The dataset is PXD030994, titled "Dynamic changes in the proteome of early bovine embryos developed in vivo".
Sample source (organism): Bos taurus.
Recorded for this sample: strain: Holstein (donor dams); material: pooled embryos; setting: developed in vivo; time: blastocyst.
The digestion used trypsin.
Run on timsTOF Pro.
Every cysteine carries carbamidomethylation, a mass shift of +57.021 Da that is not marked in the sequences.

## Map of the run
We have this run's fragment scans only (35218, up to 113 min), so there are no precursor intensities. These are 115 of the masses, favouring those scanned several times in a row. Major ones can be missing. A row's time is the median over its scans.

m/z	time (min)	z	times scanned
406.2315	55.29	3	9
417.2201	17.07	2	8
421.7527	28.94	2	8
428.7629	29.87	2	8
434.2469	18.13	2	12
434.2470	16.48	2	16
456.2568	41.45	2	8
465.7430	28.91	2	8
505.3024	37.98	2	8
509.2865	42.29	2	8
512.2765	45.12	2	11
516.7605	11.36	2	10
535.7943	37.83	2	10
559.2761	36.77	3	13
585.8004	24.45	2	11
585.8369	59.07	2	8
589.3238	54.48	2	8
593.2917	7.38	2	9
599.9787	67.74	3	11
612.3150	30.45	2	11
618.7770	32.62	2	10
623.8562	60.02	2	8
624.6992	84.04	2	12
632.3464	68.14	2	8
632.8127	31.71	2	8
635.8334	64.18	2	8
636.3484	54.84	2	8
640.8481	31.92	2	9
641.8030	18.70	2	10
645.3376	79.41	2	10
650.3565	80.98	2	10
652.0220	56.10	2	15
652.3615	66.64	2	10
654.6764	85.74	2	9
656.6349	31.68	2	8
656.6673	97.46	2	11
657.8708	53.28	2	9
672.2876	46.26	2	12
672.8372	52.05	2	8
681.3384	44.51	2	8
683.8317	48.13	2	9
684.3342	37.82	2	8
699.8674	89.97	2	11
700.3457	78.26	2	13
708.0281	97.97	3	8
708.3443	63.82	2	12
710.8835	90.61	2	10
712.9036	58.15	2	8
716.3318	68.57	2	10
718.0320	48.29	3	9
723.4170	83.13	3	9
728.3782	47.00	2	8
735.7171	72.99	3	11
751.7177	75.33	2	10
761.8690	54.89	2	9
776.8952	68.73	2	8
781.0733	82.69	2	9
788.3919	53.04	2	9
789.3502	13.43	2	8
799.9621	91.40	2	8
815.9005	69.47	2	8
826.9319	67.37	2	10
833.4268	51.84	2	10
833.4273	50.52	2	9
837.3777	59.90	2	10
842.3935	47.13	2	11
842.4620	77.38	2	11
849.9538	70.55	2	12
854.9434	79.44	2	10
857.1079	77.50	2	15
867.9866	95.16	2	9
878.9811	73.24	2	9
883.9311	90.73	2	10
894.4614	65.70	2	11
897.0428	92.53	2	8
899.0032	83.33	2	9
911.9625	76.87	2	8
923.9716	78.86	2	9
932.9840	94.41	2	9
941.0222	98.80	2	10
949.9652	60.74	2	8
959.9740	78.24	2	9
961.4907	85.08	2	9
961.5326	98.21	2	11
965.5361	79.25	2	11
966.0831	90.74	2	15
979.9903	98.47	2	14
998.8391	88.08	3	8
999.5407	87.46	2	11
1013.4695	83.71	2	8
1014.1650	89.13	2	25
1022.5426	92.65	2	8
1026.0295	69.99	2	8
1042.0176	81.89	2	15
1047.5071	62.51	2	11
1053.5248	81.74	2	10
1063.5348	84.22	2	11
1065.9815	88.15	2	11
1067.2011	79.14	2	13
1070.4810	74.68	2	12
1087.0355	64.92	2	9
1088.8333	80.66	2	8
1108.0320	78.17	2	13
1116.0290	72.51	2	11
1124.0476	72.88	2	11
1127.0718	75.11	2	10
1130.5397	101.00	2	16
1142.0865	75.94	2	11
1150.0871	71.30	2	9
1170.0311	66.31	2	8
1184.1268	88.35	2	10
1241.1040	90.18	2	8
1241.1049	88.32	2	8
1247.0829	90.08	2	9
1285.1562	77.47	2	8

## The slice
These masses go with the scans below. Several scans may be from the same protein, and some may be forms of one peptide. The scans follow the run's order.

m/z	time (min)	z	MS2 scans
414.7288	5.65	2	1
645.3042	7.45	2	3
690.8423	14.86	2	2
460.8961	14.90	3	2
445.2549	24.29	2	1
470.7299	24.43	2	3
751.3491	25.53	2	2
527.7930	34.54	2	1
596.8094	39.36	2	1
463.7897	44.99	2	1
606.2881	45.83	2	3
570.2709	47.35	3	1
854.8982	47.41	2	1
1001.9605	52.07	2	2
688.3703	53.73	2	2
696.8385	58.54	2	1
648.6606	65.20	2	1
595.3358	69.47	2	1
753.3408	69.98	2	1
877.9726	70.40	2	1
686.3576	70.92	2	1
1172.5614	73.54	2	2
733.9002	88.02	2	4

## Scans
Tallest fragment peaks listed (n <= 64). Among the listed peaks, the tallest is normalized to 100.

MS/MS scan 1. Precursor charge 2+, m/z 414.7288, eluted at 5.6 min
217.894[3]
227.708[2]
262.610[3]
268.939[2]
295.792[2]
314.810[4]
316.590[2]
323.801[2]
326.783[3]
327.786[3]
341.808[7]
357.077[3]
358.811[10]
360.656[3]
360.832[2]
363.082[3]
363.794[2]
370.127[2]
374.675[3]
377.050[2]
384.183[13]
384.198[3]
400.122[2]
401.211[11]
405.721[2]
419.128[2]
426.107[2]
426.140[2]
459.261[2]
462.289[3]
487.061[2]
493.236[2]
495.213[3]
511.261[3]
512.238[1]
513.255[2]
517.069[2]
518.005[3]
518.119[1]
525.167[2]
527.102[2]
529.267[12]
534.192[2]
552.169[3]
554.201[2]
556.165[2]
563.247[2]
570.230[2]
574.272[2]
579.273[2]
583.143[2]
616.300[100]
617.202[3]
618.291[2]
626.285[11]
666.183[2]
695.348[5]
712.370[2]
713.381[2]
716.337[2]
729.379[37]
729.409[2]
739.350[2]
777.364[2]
Candidate: VLSQPER [0.95]
From: NACHT, LRR and PYD domains-containing protein 5 (NLRP5, Q647I9)
Peaks accounted for: {"y3": 401.21, "y4": 529.27, "y5": 616.30, "y6": 729.38, "y3-NH3": 384.18, "y4-H2O": 511.26, "y4-NH3": 512.24, "y6-NH3": 712.37, "p-H2O++": 405.72}

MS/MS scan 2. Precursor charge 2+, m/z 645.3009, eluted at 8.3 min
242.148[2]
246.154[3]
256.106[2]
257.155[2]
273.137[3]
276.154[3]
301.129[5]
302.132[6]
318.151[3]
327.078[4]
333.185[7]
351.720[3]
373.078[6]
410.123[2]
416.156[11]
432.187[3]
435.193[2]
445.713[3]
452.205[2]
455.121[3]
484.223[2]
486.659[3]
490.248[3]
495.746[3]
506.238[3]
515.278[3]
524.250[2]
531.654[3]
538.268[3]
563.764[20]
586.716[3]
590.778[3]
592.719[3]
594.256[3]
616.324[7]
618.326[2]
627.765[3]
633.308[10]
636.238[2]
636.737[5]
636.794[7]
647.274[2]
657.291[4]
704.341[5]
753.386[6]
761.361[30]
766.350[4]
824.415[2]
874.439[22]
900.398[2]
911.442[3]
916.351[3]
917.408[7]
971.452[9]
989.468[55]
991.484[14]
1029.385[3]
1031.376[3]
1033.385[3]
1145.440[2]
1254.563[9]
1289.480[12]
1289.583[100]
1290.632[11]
Candidate: YHDLGAHYSAR [0.99]
From: NADH dehydrogenase [ubiquinone] 1 beta subcomplex subunit 10 (NDUFB10, Q02373)
Peaks accounted for: {"y2": 246.15, "y3": 333.19, "y5": 633.31, "y6": 704.34, "y7": 761.36, "y8": 874.44, "y9": 989.47, "y10++": 563.76, "b2": 301.13, "b3": 416.16, "b6": 657.29, "y9-H2O": 971.45, "a2": 273.14, "p-NH3++": 636.79, "p": 1289.58, "int. LGA": 242.15}

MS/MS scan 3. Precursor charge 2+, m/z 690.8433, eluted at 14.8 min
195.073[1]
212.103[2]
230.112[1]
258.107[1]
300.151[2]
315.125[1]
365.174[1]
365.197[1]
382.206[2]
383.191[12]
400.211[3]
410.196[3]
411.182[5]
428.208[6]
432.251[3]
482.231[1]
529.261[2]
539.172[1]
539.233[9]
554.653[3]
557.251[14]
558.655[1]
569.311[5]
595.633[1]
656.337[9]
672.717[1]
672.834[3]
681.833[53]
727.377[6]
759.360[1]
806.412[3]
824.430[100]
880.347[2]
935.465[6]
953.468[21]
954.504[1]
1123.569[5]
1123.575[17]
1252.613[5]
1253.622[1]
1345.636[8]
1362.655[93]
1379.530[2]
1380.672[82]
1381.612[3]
Candidate: QEGLEPASHSGIR [0.99]
From: Hexosyltransferase (B3GNT3, A4IFK5)
Peaks accounted for: {"y4": 432.25, "y5": 569.31, "y6": 656.34, "y7": 727.38, "y8": 824.43, "y9": 953.47, "y11": 1123.58, "y12": 1252.61, "b2": 258.11, "b3": 315.13, "b4": 428.21, "b5": 557.25, "y8-H2O": 806.41, "y9-H2O": 935.47, "b4-H2O": 410.20, "b4-NH3": 411.18, "b5-H2O": 539.23, "a2": 230.11, "a4": 400.21, "p-H2O++": 681.83, "p": 1380.67, "int. EGL": 300.15, "y12 M+1": 1253.62}

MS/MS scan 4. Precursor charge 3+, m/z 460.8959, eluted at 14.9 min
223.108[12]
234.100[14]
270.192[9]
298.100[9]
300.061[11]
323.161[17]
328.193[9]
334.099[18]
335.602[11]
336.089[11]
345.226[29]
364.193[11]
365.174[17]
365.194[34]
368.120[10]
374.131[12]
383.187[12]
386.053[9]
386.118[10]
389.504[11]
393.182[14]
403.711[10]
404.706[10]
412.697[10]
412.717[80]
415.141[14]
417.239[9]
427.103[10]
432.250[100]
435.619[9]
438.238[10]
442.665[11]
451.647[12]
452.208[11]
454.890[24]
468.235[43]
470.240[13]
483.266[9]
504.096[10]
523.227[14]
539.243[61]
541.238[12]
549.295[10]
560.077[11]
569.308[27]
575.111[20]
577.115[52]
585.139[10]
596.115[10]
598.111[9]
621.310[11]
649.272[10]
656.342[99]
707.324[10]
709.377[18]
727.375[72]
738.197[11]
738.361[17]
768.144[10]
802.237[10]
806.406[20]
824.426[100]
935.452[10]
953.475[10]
Same neutral mass as scan 3, at another charge and at about the same time. The peaks in common include scan 3's y4, y5, y6, y7, y8 and y9.
Candidate: QEGLEPASHSGIR [0.99]
From: Hexosyltransferase (B3GNT3, A4IFK5)
Peaks accounted for: {"y3": 345.23, "y4": 432.25, "y5": 569.31, "y6": 656.34, "y7": 727.38, "y7++": 364.19, "y8": 824.43, "y8++": 412.72, "y9": 953.48, "y3-NH3": 328.19, "y7-H2O": 709.38, "y8-H2O": 806.41, "y8-H2O++": 403.71, "y9-H2O": 935.45, "y9-H2O++": 468.24, "b3-NH3": 298.10, "b5-H2O": 539.24, "b7-H2O": 707.32, "p-H2O+++": 454.89, "int. PASH": 393.18}

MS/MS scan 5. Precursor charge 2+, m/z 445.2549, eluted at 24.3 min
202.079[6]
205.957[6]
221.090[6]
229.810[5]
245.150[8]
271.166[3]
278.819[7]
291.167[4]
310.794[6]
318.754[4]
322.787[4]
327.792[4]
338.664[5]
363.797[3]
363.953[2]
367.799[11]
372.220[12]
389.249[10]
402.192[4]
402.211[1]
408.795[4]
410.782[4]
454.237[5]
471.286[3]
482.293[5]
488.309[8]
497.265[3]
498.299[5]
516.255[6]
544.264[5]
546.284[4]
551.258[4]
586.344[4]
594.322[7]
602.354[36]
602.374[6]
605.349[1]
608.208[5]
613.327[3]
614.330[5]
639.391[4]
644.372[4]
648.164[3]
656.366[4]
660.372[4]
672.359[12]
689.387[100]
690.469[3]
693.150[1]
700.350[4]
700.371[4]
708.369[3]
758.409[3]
Candidate: SLSNVITR [0.98]
From: NACHT, LRR and PYD domains-containing protein 5 (NLRP5, Q647I9)
Peaks accounted for: {"y3": 389.25, "y4": 488.31, "y5": 602.35, "y6": 689.39, "b4": 402.19, "b6": 614.33, "y3-NH3": 372.22, "y4-NH3": 471.29, "y6-NH3": 672.36, "a6": 586.34, "int. SN": 202.08}

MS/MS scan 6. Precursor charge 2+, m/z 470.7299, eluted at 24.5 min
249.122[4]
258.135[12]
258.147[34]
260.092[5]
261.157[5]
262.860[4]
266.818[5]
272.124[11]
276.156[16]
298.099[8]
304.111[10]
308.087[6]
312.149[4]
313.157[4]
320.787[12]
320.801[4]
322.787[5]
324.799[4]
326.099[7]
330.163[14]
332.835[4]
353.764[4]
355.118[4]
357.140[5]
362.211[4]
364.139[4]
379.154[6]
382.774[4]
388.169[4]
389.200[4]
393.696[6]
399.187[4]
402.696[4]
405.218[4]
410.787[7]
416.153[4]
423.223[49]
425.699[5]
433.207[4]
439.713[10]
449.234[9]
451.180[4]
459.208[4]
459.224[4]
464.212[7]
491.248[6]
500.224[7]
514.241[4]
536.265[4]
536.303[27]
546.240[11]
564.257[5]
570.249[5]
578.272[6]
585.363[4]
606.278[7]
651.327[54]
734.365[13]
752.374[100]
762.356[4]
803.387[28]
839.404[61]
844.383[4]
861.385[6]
Candidate: TSTDIFEK [0.99]
From: NACHT, LRR and PYD domains-containing protein 5 (NLRP5, Q647I9)
Peaks accounted for: {"y2": 276.16, "y3": 423.22, "y4": 536.30, "y5": 651.33, "y6": 752.37, "y7": 839.40, "y2-H2O": 258.15, "y6-H2O": 734.37, "b3-H2O": 272.12, "b5-H2O": 500.22, "int. IF": 261.16, "int. STD": 304.11, "int. TDI": 330.16}

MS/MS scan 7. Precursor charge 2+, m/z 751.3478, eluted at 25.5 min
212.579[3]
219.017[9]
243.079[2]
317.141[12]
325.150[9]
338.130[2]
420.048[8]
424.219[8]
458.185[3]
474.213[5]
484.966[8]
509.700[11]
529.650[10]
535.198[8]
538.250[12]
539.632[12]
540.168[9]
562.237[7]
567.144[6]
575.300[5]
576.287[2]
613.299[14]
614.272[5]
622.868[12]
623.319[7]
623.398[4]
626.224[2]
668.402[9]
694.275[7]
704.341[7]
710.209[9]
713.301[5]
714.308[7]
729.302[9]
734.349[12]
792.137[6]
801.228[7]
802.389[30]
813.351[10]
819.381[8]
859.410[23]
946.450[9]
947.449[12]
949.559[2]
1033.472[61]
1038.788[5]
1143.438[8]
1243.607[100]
Candidate: EEPLSSGPEEAAASK [0.90]
From: Nucleolar protein 56 (NOP56, Q3SZ63)
Peaks accounted for: {"y8": 802.39, "y9": 859.41, "y10": 946.45, "y11": 1033.47, "y13": 1243.61, "y13-H2O++": 613.30, "b3-H2O": 338.13, "b5-H2O": 538.25}

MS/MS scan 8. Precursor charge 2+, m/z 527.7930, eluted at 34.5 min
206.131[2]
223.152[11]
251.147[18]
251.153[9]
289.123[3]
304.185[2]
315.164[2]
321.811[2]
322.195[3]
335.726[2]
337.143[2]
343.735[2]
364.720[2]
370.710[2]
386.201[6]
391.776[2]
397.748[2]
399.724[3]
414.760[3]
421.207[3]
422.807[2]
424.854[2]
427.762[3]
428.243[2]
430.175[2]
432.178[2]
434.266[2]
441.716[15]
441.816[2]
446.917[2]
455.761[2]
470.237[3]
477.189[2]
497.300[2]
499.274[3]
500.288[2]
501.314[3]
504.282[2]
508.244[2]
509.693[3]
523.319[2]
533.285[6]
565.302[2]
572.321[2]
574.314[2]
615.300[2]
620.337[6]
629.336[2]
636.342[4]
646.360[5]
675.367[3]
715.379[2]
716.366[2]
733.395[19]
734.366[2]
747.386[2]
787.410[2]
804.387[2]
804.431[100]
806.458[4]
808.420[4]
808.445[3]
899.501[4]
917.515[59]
Candidate: HLASLNLMR [0.99]
From: NACHT, LRR and PYD domains-containing protein 5 (NLRP5, Q647I9)
Peaks accounted for: {"y4": 533.29, "y5": 646.36, "y6": 733.40, "y7": 804.43, "y8": 917.52, "b2": 251.15, "b6": 636.34, "y5-NH3": 629.34, "y6-H2O": 715.38, "y6-NH3": 716.37, "y7-NH3": 787.41, "y8-H2O": 899.50, "b5-H2O": 504.28, "a2": 223.15, "int. SLN": 315.16, "int. ASLN": 386.20, "int. SLNL": 428.24}

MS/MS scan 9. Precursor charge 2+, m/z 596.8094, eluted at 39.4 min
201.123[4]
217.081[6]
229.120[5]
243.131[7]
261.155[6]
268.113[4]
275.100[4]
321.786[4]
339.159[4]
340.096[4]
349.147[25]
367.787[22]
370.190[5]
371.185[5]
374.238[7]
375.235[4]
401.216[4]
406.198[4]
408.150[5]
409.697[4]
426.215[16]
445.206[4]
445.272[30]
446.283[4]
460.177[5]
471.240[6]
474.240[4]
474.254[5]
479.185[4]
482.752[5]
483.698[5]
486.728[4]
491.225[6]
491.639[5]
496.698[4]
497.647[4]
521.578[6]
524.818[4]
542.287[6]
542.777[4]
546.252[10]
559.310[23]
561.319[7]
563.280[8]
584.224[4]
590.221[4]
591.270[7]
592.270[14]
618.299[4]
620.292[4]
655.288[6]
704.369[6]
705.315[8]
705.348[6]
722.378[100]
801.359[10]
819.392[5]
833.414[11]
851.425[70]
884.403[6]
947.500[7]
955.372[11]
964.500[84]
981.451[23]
Candidate: EVLEYNAIGGK [0.99]
From: Farnesyl pyrophosphate synthase (FDPS, Q8WMY2)
Peaks accounted for: {"y3": 261.16, "y4": 374.24, "y5": 445.27, "y6": 559.31, "y7": 722.38, "y8": 851.43, "y8++": 426.22, "y9": 964.50, "y9++": 482.75, "b2": 229.12, "b4": 471.24, "b7": 819.39, "y6-NH3": 542.29, "y7-NH3": 705.35, "y8-H2O": 833.41, "y9-NH3": 947.50, "y9-NH3++": 474.24, "b7-H2O": 801.36, "a2": 201.12, "int. LE": 243.13, "int. YNA": 349.15}

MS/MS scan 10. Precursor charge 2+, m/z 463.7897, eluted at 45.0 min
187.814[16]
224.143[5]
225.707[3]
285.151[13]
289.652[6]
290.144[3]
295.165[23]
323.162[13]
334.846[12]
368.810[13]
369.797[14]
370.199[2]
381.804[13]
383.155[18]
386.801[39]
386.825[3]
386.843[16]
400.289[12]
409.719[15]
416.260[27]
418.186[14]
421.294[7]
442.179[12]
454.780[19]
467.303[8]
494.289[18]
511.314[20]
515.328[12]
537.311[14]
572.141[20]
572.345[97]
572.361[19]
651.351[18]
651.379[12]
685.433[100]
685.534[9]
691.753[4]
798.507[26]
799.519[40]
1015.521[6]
Candidate: QILGVQLR [0.99]
From: Hexosyltransferase (B3GNT3, A4IFK5)
Peaks accounted for: {"y3": 416.26, "y4": 515.33, "y5": 572.35, "y6": 685.43, "y7": 798.51, "b5": 511.31, "b2-H2O": 224.14, "b5-NH3": 494.29, "p-H2O++": 454.78}

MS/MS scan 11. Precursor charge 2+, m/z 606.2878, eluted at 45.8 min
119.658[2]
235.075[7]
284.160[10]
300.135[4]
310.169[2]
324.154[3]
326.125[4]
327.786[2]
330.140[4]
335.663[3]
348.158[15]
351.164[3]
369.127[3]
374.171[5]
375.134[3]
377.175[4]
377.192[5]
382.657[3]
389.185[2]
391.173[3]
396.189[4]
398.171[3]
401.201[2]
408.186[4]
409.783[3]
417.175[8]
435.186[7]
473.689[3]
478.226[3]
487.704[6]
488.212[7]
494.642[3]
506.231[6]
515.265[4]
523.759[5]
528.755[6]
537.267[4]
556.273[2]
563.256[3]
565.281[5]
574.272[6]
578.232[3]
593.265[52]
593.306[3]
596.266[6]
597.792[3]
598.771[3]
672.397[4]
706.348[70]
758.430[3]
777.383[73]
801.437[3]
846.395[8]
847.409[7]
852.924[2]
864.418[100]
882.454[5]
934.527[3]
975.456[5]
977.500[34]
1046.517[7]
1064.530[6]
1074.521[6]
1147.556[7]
Candidate: M[Oxidation]SLSALSEMAR [0.99]
From: NACHT, LRR and PYD domains-containing protein 5 (NLRP5, Q647I9)
Peaks accounted for: {"y3": 377.19, "y5": 593.27, "y7": 777.38, "y8": 864.42, "y9": 977.50, "y10": 1064.53, "b2": 235.08, "b3": 348.16, "b4": 435.19, "b5": 506.23, "b7": 706.35, "y8-H2O": 846.40, "y10-H2O": 1046.52, "y10-H2O++": 523.76, "b3-CH4SO": 284.16, "b3-H2O": 330.14, "b4-H2O": 417.18, "b5-H2O": 488.21, "a5": 478.23, "int. ALSE": 401.20}

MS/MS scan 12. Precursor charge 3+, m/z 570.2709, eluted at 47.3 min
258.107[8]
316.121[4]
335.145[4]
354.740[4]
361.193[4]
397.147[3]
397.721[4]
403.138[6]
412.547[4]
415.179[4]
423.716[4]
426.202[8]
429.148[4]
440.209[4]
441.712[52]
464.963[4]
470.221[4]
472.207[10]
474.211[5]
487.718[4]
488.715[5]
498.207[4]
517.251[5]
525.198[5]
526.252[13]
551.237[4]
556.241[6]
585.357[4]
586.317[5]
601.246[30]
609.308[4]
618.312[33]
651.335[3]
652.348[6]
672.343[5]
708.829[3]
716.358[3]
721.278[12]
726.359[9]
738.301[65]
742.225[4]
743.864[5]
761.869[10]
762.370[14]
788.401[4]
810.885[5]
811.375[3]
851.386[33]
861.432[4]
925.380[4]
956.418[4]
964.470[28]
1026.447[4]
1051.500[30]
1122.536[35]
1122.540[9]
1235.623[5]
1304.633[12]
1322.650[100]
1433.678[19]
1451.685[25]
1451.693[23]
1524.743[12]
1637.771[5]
Candidate: ADAESLASLLHEHCR [0.99]
From: NACHT, LRR and PYD domains-containing protein 5 (NLRP5, Q647I9)
Peaks accounted for: {"y2": 335.15, "y3": 472.21, "y4": 601.25, "y5": 738.30, "y6": 851.39, "y6++": 426.20, "y7": 964.47, "y8": 1051.50, "y8++": 526.25, "y9": 1122.54, "y10": 1235.62, "y10++": 618.31, "y11": 1322.65, "y12": 1451.69, "y12++": 726.36, "y13++": 761.87, "y14": 1637.77, "b3": 258.11, "y5-NH3": 721.28, "y8-H2O++": 517.25, "y10-H2O++": 609.31, "y11-H2O": 1304.63, "y12-H2O": 1433.68, "y13++ M+1": 762.37}

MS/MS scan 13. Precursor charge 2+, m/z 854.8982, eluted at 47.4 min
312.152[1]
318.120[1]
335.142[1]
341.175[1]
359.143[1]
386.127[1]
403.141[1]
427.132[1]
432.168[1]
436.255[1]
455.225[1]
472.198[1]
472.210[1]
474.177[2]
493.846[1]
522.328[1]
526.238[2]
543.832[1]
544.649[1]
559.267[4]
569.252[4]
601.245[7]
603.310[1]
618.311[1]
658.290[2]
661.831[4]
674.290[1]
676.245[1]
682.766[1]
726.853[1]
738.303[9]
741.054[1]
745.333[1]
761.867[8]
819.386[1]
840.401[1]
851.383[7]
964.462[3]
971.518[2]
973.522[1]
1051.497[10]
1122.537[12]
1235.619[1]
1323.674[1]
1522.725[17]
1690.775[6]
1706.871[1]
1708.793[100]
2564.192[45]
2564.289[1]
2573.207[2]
Same neutral mass as scan 12, at another charge and at about the same time. The peaks in common include that scan's y5, y6, y7, y8, y9, y10, y10++ and y13++.
Candidate: ADAESLASLLHEHCR [0.99]
From: NACHT, LRR and PYD domains-containing protein 5 (NLRP5, Q647I9)
Peaks accounted for: {"y2": 335.14, "y3": 472.21, "y4": 601.25, "y5": 738.30, "y6": 851.38, "y7": 964.46, "y8": 1051.50, "y9": 1122.54, "y10": 1235.62, "y10++": 618.31, "y11++": 661.83, "y13": 1522.73, "y13++": 761.87, "y14++": 819.39, "b5": 474.18, "b7": 658.29, "b8": 745.33, "y2-NH3": 318.12, "b6-H2O": 569.25, "b9-H2O": 840.40, "p": 1708.79, "int. DAES": 403.14, "int. EHC": 427.13}

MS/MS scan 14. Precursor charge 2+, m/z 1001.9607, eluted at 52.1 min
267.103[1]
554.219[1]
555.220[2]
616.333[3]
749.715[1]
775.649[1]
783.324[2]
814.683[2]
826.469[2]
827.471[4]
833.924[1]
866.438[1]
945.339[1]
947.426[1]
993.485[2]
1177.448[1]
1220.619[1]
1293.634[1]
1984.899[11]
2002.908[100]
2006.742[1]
Candidate: EHASESAACSFPLVQVDR [0.60]
From: NACHT, LRR and PYD domains-containing protein 5 (NLRP5, Q647I9), if the peptide is right
Peaks accounted for: {"y5": 616.33, "y7": 826.47, "y10": 1220.62, "b2": 267.10, "b5": 554.22, "b8": 783.32, "b11": 1177.45, "p": 2002.91}

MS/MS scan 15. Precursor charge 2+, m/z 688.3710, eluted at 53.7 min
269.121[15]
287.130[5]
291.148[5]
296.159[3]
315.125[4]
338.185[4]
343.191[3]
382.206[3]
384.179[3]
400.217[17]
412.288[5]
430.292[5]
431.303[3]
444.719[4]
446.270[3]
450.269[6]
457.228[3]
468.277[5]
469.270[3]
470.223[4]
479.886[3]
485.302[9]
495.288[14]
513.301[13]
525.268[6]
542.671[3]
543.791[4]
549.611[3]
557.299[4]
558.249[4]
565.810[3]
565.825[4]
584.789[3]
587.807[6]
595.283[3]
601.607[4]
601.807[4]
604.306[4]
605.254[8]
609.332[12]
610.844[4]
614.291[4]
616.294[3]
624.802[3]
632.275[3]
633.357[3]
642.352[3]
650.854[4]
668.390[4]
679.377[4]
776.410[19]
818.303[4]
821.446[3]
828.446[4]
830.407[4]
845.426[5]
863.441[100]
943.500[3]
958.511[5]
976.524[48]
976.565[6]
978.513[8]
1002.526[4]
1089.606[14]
Candidate: GTQLLSSGSDGLLK [0.90]
From: Transducin beta-like protein 3 (TBL3, Q2KJJ5)
Peaks accounted for: {"y8": 776.41, "y9": 863.44, "y10": 976.52, "y11": 1089.61, "y12++": 609.33, "b3": 287.13, "b4": 400.22, "b5": 513.30, "y4-H2O": 412.29, "y9-H2O": 845.43, "y10-H2O": 958.51, "y13-H2O++": 650.85, "b3-H2O": 269.12, "b4-H2O": 382.21, "b5-H2O": 495.29, "a5": 485.30}

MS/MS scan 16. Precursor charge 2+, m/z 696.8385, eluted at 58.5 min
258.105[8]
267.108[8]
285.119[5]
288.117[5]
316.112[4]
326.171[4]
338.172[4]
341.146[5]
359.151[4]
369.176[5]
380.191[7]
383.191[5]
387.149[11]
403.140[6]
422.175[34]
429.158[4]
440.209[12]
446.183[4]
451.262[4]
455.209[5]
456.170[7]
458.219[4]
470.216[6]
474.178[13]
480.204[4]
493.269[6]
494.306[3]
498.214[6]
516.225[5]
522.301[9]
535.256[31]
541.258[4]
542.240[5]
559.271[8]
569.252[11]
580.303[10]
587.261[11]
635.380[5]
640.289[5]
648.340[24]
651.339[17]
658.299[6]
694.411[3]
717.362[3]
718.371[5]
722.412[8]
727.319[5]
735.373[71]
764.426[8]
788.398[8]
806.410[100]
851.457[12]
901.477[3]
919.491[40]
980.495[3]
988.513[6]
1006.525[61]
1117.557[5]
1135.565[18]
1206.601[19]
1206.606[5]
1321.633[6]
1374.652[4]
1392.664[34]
Against scan 13, the neutral mass is about 316.12 Da lighter. The peaks in common include scan 13's b5 and b7. Shifted by that mass: scan 13's y4 to 285.12 (y2 here), y5 to 422.18 (y3 here), y6 to 535.26 (y4 here), y7 to 648.34 (y5 here), y8 to 735.37 (y6 here).
Candidate: ADAESLASLLHEH [0.99]
From: NACHT, LRR and PYD domains-containing protein 5 (NLRP5, Q647I9)
Peaks accounted for: {"y2": 285.12, "y3": 422.18, "y4": 535.26, "y5": 648.34, "y6": 735.37, "y7": 806.41, "y8": 919.49, "y9": 1006.53, "y10": 1135.57, "y11": 1206.61, "y12": 1321.63, "b3": 258.11, "b4": 387.15, "b5": 474.18, "b6": 587.26, "b7": 658.30, "y2-H2O": 267.11, "y6-H2O": 717.36, "y7-H2O": 788.40, "y8-H2O": 901.48, "y9-H2O": 988.51, "y10-H2O": 1117.56, "b5-H2O": 456.17, "b6-H2O": 569.25, "b7-H2O": 640.29, "b8-H2O": 727.32, "a4": 359.15, "a5": 446.18, "a6": 559.27, "p": 1392.66, "int. AES": 288.12, "int. DAE": 316.11, "int. LHE": 380.19, "int. DAES": 403.14, "int. SLLH": 451.26, "int. LLHE": 493.27}

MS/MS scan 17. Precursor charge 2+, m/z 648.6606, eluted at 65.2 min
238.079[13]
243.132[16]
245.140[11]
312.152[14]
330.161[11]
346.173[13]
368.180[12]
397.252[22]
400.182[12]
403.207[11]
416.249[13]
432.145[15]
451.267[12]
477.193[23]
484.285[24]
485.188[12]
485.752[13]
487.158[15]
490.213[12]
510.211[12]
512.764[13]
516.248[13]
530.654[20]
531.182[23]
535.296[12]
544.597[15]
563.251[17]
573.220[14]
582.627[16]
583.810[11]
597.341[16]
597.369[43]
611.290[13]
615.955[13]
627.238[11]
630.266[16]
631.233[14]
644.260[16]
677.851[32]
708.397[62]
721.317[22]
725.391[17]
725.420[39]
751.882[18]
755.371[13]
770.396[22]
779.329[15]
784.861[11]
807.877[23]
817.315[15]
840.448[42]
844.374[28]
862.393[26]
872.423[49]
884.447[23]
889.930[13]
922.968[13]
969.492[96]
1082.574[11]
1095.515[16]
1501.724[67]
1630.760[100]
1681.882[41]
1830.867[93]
Candidate: no reliable match

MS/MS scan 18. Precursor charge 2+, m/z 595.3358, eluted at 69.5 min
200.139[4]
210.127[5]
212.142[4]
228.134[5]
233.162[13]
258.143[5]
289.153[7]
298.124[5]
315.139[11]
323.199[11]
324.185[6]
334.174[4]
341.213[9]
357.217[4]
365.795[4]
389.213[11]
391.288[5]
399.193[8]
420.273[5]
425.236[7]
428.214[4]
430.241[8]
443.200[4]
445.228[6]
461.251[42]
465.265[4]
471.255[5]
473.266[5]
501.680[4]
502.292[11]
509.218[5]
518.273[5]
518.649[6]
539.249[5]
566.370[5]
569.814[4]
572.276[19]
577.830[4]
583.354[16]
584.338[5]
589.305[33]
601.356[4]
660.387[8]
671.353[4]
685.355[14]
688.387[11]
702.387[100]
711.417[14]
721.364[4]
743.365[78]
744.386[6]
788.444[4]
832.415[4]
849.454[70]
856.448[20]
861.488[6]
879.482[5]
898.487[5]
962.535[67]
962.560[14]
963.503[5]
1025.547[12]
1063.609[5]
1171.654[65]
Candidate: QVLFLQWQK [0.99]
From: Hexosyltransferase (B3GNT3, A4IFK5)
Peaks accounted for: {"y3": 461.25, "y4": 589.31, "y5": 702.39, "y6": 849.45, "y6++": 425.24, "y7": 962.54, "b2": 228.13, "b3": 341.21, "b5": 601.36, "y2-NH3": 258.14, "y4-NH3": 572.28, "y5-NH3": 685.36, "y6-NH3": 832.42, "y7-NH3++": 473.27, "b2-H2O": 210.13, "b3-H2O": 323.20, "b3-NH3": 324.19, "b4-NH3": 471.26, "b5-H2O": 583.35, "b5-NH3": 584.34, "b6-H2O": 711.42, "b7-NH3": 898.49, "b8-H2O": 1025.55, "a2": 200.14, "int. FLQ": 389.21, "int. QWQ": 443.20}

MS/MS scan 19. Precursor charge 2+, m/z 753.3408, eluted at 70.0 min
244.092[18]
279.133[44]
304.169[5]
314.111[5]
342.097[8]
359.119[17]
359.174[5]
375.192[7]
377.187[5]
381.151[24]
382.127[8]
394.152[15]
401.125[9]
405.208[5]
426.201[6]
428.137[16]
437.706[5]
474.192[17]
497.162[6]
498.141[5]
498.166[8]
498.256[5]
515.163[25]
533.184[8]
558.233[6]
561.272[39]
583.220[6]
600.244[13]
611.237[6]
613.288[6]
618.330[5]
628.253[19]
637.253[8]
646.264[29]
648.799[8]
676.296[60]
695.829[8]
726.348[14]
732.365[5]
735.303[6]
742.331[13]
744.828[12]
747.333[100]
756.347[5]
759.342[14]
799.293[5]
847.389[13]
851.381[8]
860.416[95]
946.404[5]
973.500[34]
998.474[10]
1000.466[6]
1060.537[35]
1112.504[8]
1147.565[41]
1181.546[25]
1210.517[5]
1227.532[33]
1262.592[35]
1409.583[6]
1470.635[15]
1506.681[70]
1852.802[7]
Candidate: DQDSSLLADWAER [0.99]
From: NACHT, LRR and PYD domains-containing protein 5 (NLRP5, Q647I9)
Peaks accounted for: {"y3": 375.19, "y4": 561.27, "y5": 676.30, "y6": 747.33, "y7": 860.42, "y8": 973.50, "y9": 1060.54, "y10": 1147.57, "y11": 1262.59, "y12++": 695.83, "b2": 244.09, "b3": 359.12, "b5": 533.18, "b6": 646.26, "b7": 759.34, "b3-NH3": 342.10, "b4-H2O": 428.14, "b5-H2O": 515.16, "b6-H2O": 628.25, "b7-NH3": 742.33, "p-NH3++": 744.83}

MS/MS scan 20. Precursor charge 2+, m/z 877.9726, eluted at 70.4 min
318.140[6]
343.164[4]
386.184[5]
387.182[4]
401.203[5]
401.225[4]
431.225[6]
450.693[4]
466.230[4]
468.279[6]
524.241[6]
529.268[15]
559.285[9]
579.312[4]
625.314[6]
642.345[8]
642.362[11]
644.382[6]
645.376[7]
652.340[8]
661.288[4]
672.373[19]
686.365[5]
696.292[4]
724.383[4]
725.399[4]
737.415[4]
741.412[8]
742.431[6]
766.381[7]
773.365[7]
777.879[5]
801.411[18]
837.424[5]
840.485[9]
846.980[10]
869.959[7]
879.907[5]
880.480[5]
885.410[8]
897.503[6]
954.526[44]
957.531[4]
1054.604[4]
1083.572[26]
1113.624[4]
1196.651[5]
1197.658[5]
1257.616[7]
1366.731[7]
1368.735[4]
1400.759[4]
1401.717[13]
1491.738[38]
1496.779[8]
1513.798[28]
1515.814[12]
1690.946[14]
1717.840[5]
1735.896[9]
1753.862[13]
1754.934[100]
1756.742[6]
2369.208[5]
Candidate: LQIGM[Oxidation]IEGGVVLQEPR [0.99]
From: Large ribosomal subunit protein uL18m (MRPL18, Q3ZBR7)
Peaks accounted for: {"y4": 529.27, "y5": 642.35, "y6": 741.41, "y7": 840.49, "y8": 897.50, "y9": 954.53, "y10": 1083.57, "y11": 1196.65, "y14": 1513.80, "b5": 559.29, "b6": 672.37, "b7": 801.41, "y5-NH3": 625.31, "y6-NH3": 724.38, "y8-NH3": 880.48, "y14-NH3": 1496.78, "b7-CH4SO": 737.42, "p": 1754.93, "int. IGM[Oxidation]I": 431.23, "y11 M+1": 1197.66}

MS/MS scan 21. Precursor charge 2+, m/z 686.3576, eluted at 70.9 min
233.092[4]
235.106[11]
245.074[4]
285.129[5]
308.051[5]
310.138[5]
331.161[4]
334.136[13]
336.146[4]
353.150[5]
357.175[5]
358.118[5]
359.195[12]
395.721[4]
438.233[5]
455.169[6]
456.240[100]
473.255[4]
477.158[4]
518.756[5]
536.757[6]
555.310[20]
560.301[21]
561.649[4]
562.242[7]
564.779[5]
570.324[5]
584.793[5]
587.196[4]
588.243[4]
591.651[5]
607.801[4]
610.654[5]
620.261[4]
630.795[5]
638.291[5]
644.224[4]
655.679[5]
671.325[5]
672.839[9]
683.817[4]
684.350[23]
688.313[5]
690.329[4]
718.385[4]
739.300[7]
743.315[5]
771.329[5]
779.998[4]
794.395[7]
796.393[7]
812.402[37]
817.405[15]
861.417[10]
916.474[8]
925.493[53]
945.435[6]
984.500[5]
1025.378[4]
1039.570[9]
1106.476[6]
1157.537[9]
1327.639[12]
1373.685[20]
Candidate: DFALLQEVPPDK [0.99]
From: Hexosyltransferase (B3GNT3, A4IFK5)
Peaks accounted for: {"y3": 359.20, "y4": 456.24, "y5": 555.31, "y6": 684.35, "y7": 812.40, "y8": 925.49, "b3": 334.14, "b5": 560.30, "b7": 817.41, "b8": 916.47, "y4-H2O": 438.23, "y7-H2O": 794.40, "b6-NH3": 671.33, "a2": 235.11, "int. PPD": 310.14, "int. QEV": 357.18}

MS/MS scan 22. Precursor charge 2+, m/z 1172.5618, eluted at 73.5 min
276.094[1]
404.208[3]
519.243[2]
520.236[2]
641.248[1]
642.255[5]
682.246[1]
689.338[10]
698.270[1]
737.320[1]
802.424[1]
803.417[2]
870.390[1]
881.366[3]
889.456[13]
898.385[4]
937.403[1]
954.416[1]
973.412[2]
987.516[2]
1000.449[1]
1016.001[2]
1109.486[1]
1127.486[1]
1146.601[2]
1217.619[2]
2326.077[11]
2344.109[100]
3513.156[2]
Candidate: EANYYGSLTQAGTVSLGLDAEGK [0.90]
From: Inositol-3-phosphate synthase 1 (ISYNA1, Q2NL29)
Peaks accounted for: {"y4": 404.21, "y5": 519.24, "y7": 689.34, "y8": 802.42, "y9": 889.46, "y12": 1146.60, "y13": 1217.62, "b5": 641.25, "b6": 698.27, "b8": 898.39, "b10": 1127.49, "b8-NH3": 881.37, "b10-H2O": 1109.49, "a8": 870.39, "p": 2344.11}

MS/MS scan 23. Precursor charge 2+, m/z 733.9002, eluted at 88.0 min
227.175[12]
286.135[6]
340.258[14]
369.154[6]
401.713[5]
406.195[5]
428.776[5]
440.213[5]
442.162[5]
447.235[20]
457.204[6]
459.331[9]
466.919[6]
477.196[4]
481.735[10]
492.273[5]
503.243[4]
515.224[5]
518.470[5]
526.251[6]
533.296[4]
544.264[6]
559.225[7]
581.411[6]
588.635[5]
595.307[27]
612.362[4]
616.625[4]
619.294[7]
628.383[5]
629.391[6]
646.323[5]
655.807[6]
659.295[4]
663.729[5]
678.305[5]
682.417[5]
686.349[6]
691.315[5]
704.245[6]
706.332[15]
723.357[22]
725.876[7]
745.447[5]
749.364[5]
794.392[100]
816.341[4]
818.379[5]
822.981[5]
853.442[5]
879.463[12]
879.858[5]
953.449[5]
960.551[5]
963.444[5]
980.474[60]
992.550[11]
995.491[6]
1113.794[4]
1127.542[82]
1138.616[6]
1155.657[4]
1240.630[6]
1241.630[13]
Candidate: LLLFWAQGDLYK [0.99]
From: NACHT, LRR and PYD domains-containing protein 5 (NLRP5, Q647I9)
Peaks accounted for: {"y5": 595.31, "y6": 723.36, "y7": 794.39, "y8": 980.47, "y9": 1127.54, "y10": 1240.63, "b2": 227.18, "b3": 340.26, "y6-NH3": 706.33, "y8-NH3": 963.44, "y8-H2O++": 481.74, "int. GDL": 286.14, "int. LFW": 447.24}

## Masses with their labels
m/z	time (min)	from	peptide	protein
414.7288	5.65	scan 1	VLSQPER	NLRP5
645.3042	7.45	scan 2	YHDLGAHYSAR	NDUFB10
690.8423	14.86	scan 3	QEGLEPASHSGIR	B3GNT3
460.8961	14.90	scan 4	QEGLEPASHSGIR	B3GNT3
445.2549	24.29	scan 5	SLSNVITR	NLRP5
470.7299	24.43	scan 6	TSTDIFEK	NLRP5
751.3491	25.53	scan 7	EEPLSSGPEEAAASK	NOP56
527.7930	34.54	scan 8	HLASLNLMR	NLRP5
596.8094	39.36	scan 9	EVLEYNAIGGK	FDPS
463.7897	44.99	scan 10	QILGVQLR	B3GNT3
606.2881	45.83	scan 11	M[Oxidation]SLSALSEMAR	NLRP5
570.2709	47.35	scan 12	ADAESLASLLHEHCR	NLRP5
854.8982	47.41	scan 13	ADAESLASLLHEHCR	NLRP5
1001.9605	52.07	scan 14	EHASESAACSFPLVQVDR (uncertain)	NLRP5, if the peptide is right
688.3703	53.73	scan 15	GTQLLSSGSDGLLK	TBL3
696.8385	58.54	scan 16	ADAESLASLLHEH	NLRP5
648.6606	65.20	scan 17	unlabelled	-
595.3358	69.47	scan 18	QVLFLQWQK	B3GNT3
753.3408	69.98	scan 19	DQDSSLLADWAER	NLRP5
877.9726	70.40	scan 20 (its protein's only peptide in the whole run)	LQIGM[Oxidation]IEGGVVLQEPR	MRPL18 (rests on one peptide)
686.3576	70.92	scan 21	DFALLQEVPPDK	B3GNT3
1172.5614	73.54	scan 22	EANYYGSLTQAGTVSLGLDAEGK	ISYNA1
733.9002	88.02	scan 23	LLLFWAQGDLYK	NLRP5

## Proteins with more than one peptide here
- Scans 1, 5, 6, 8, 11, 12, 13, 16, 19 and 23: 9 peptides of NACHT, LRR and PYD domains-containing protein 5 (NLRP5, Q647I9). These scans cover residues 53-67, 74-92, 199-210, 250-256, 273-285, 955-962 and 1021-1029 of its 1098 residues. Scan 14 may belong here too.
- Scans 3, 4, 10, 18 and 21: 4 peptides of Hexosyltransferase (B3GNT3, A4IFK5). These scans cover residues 91-102, 135-142, 189-197 and 306-318 of its 372 residues.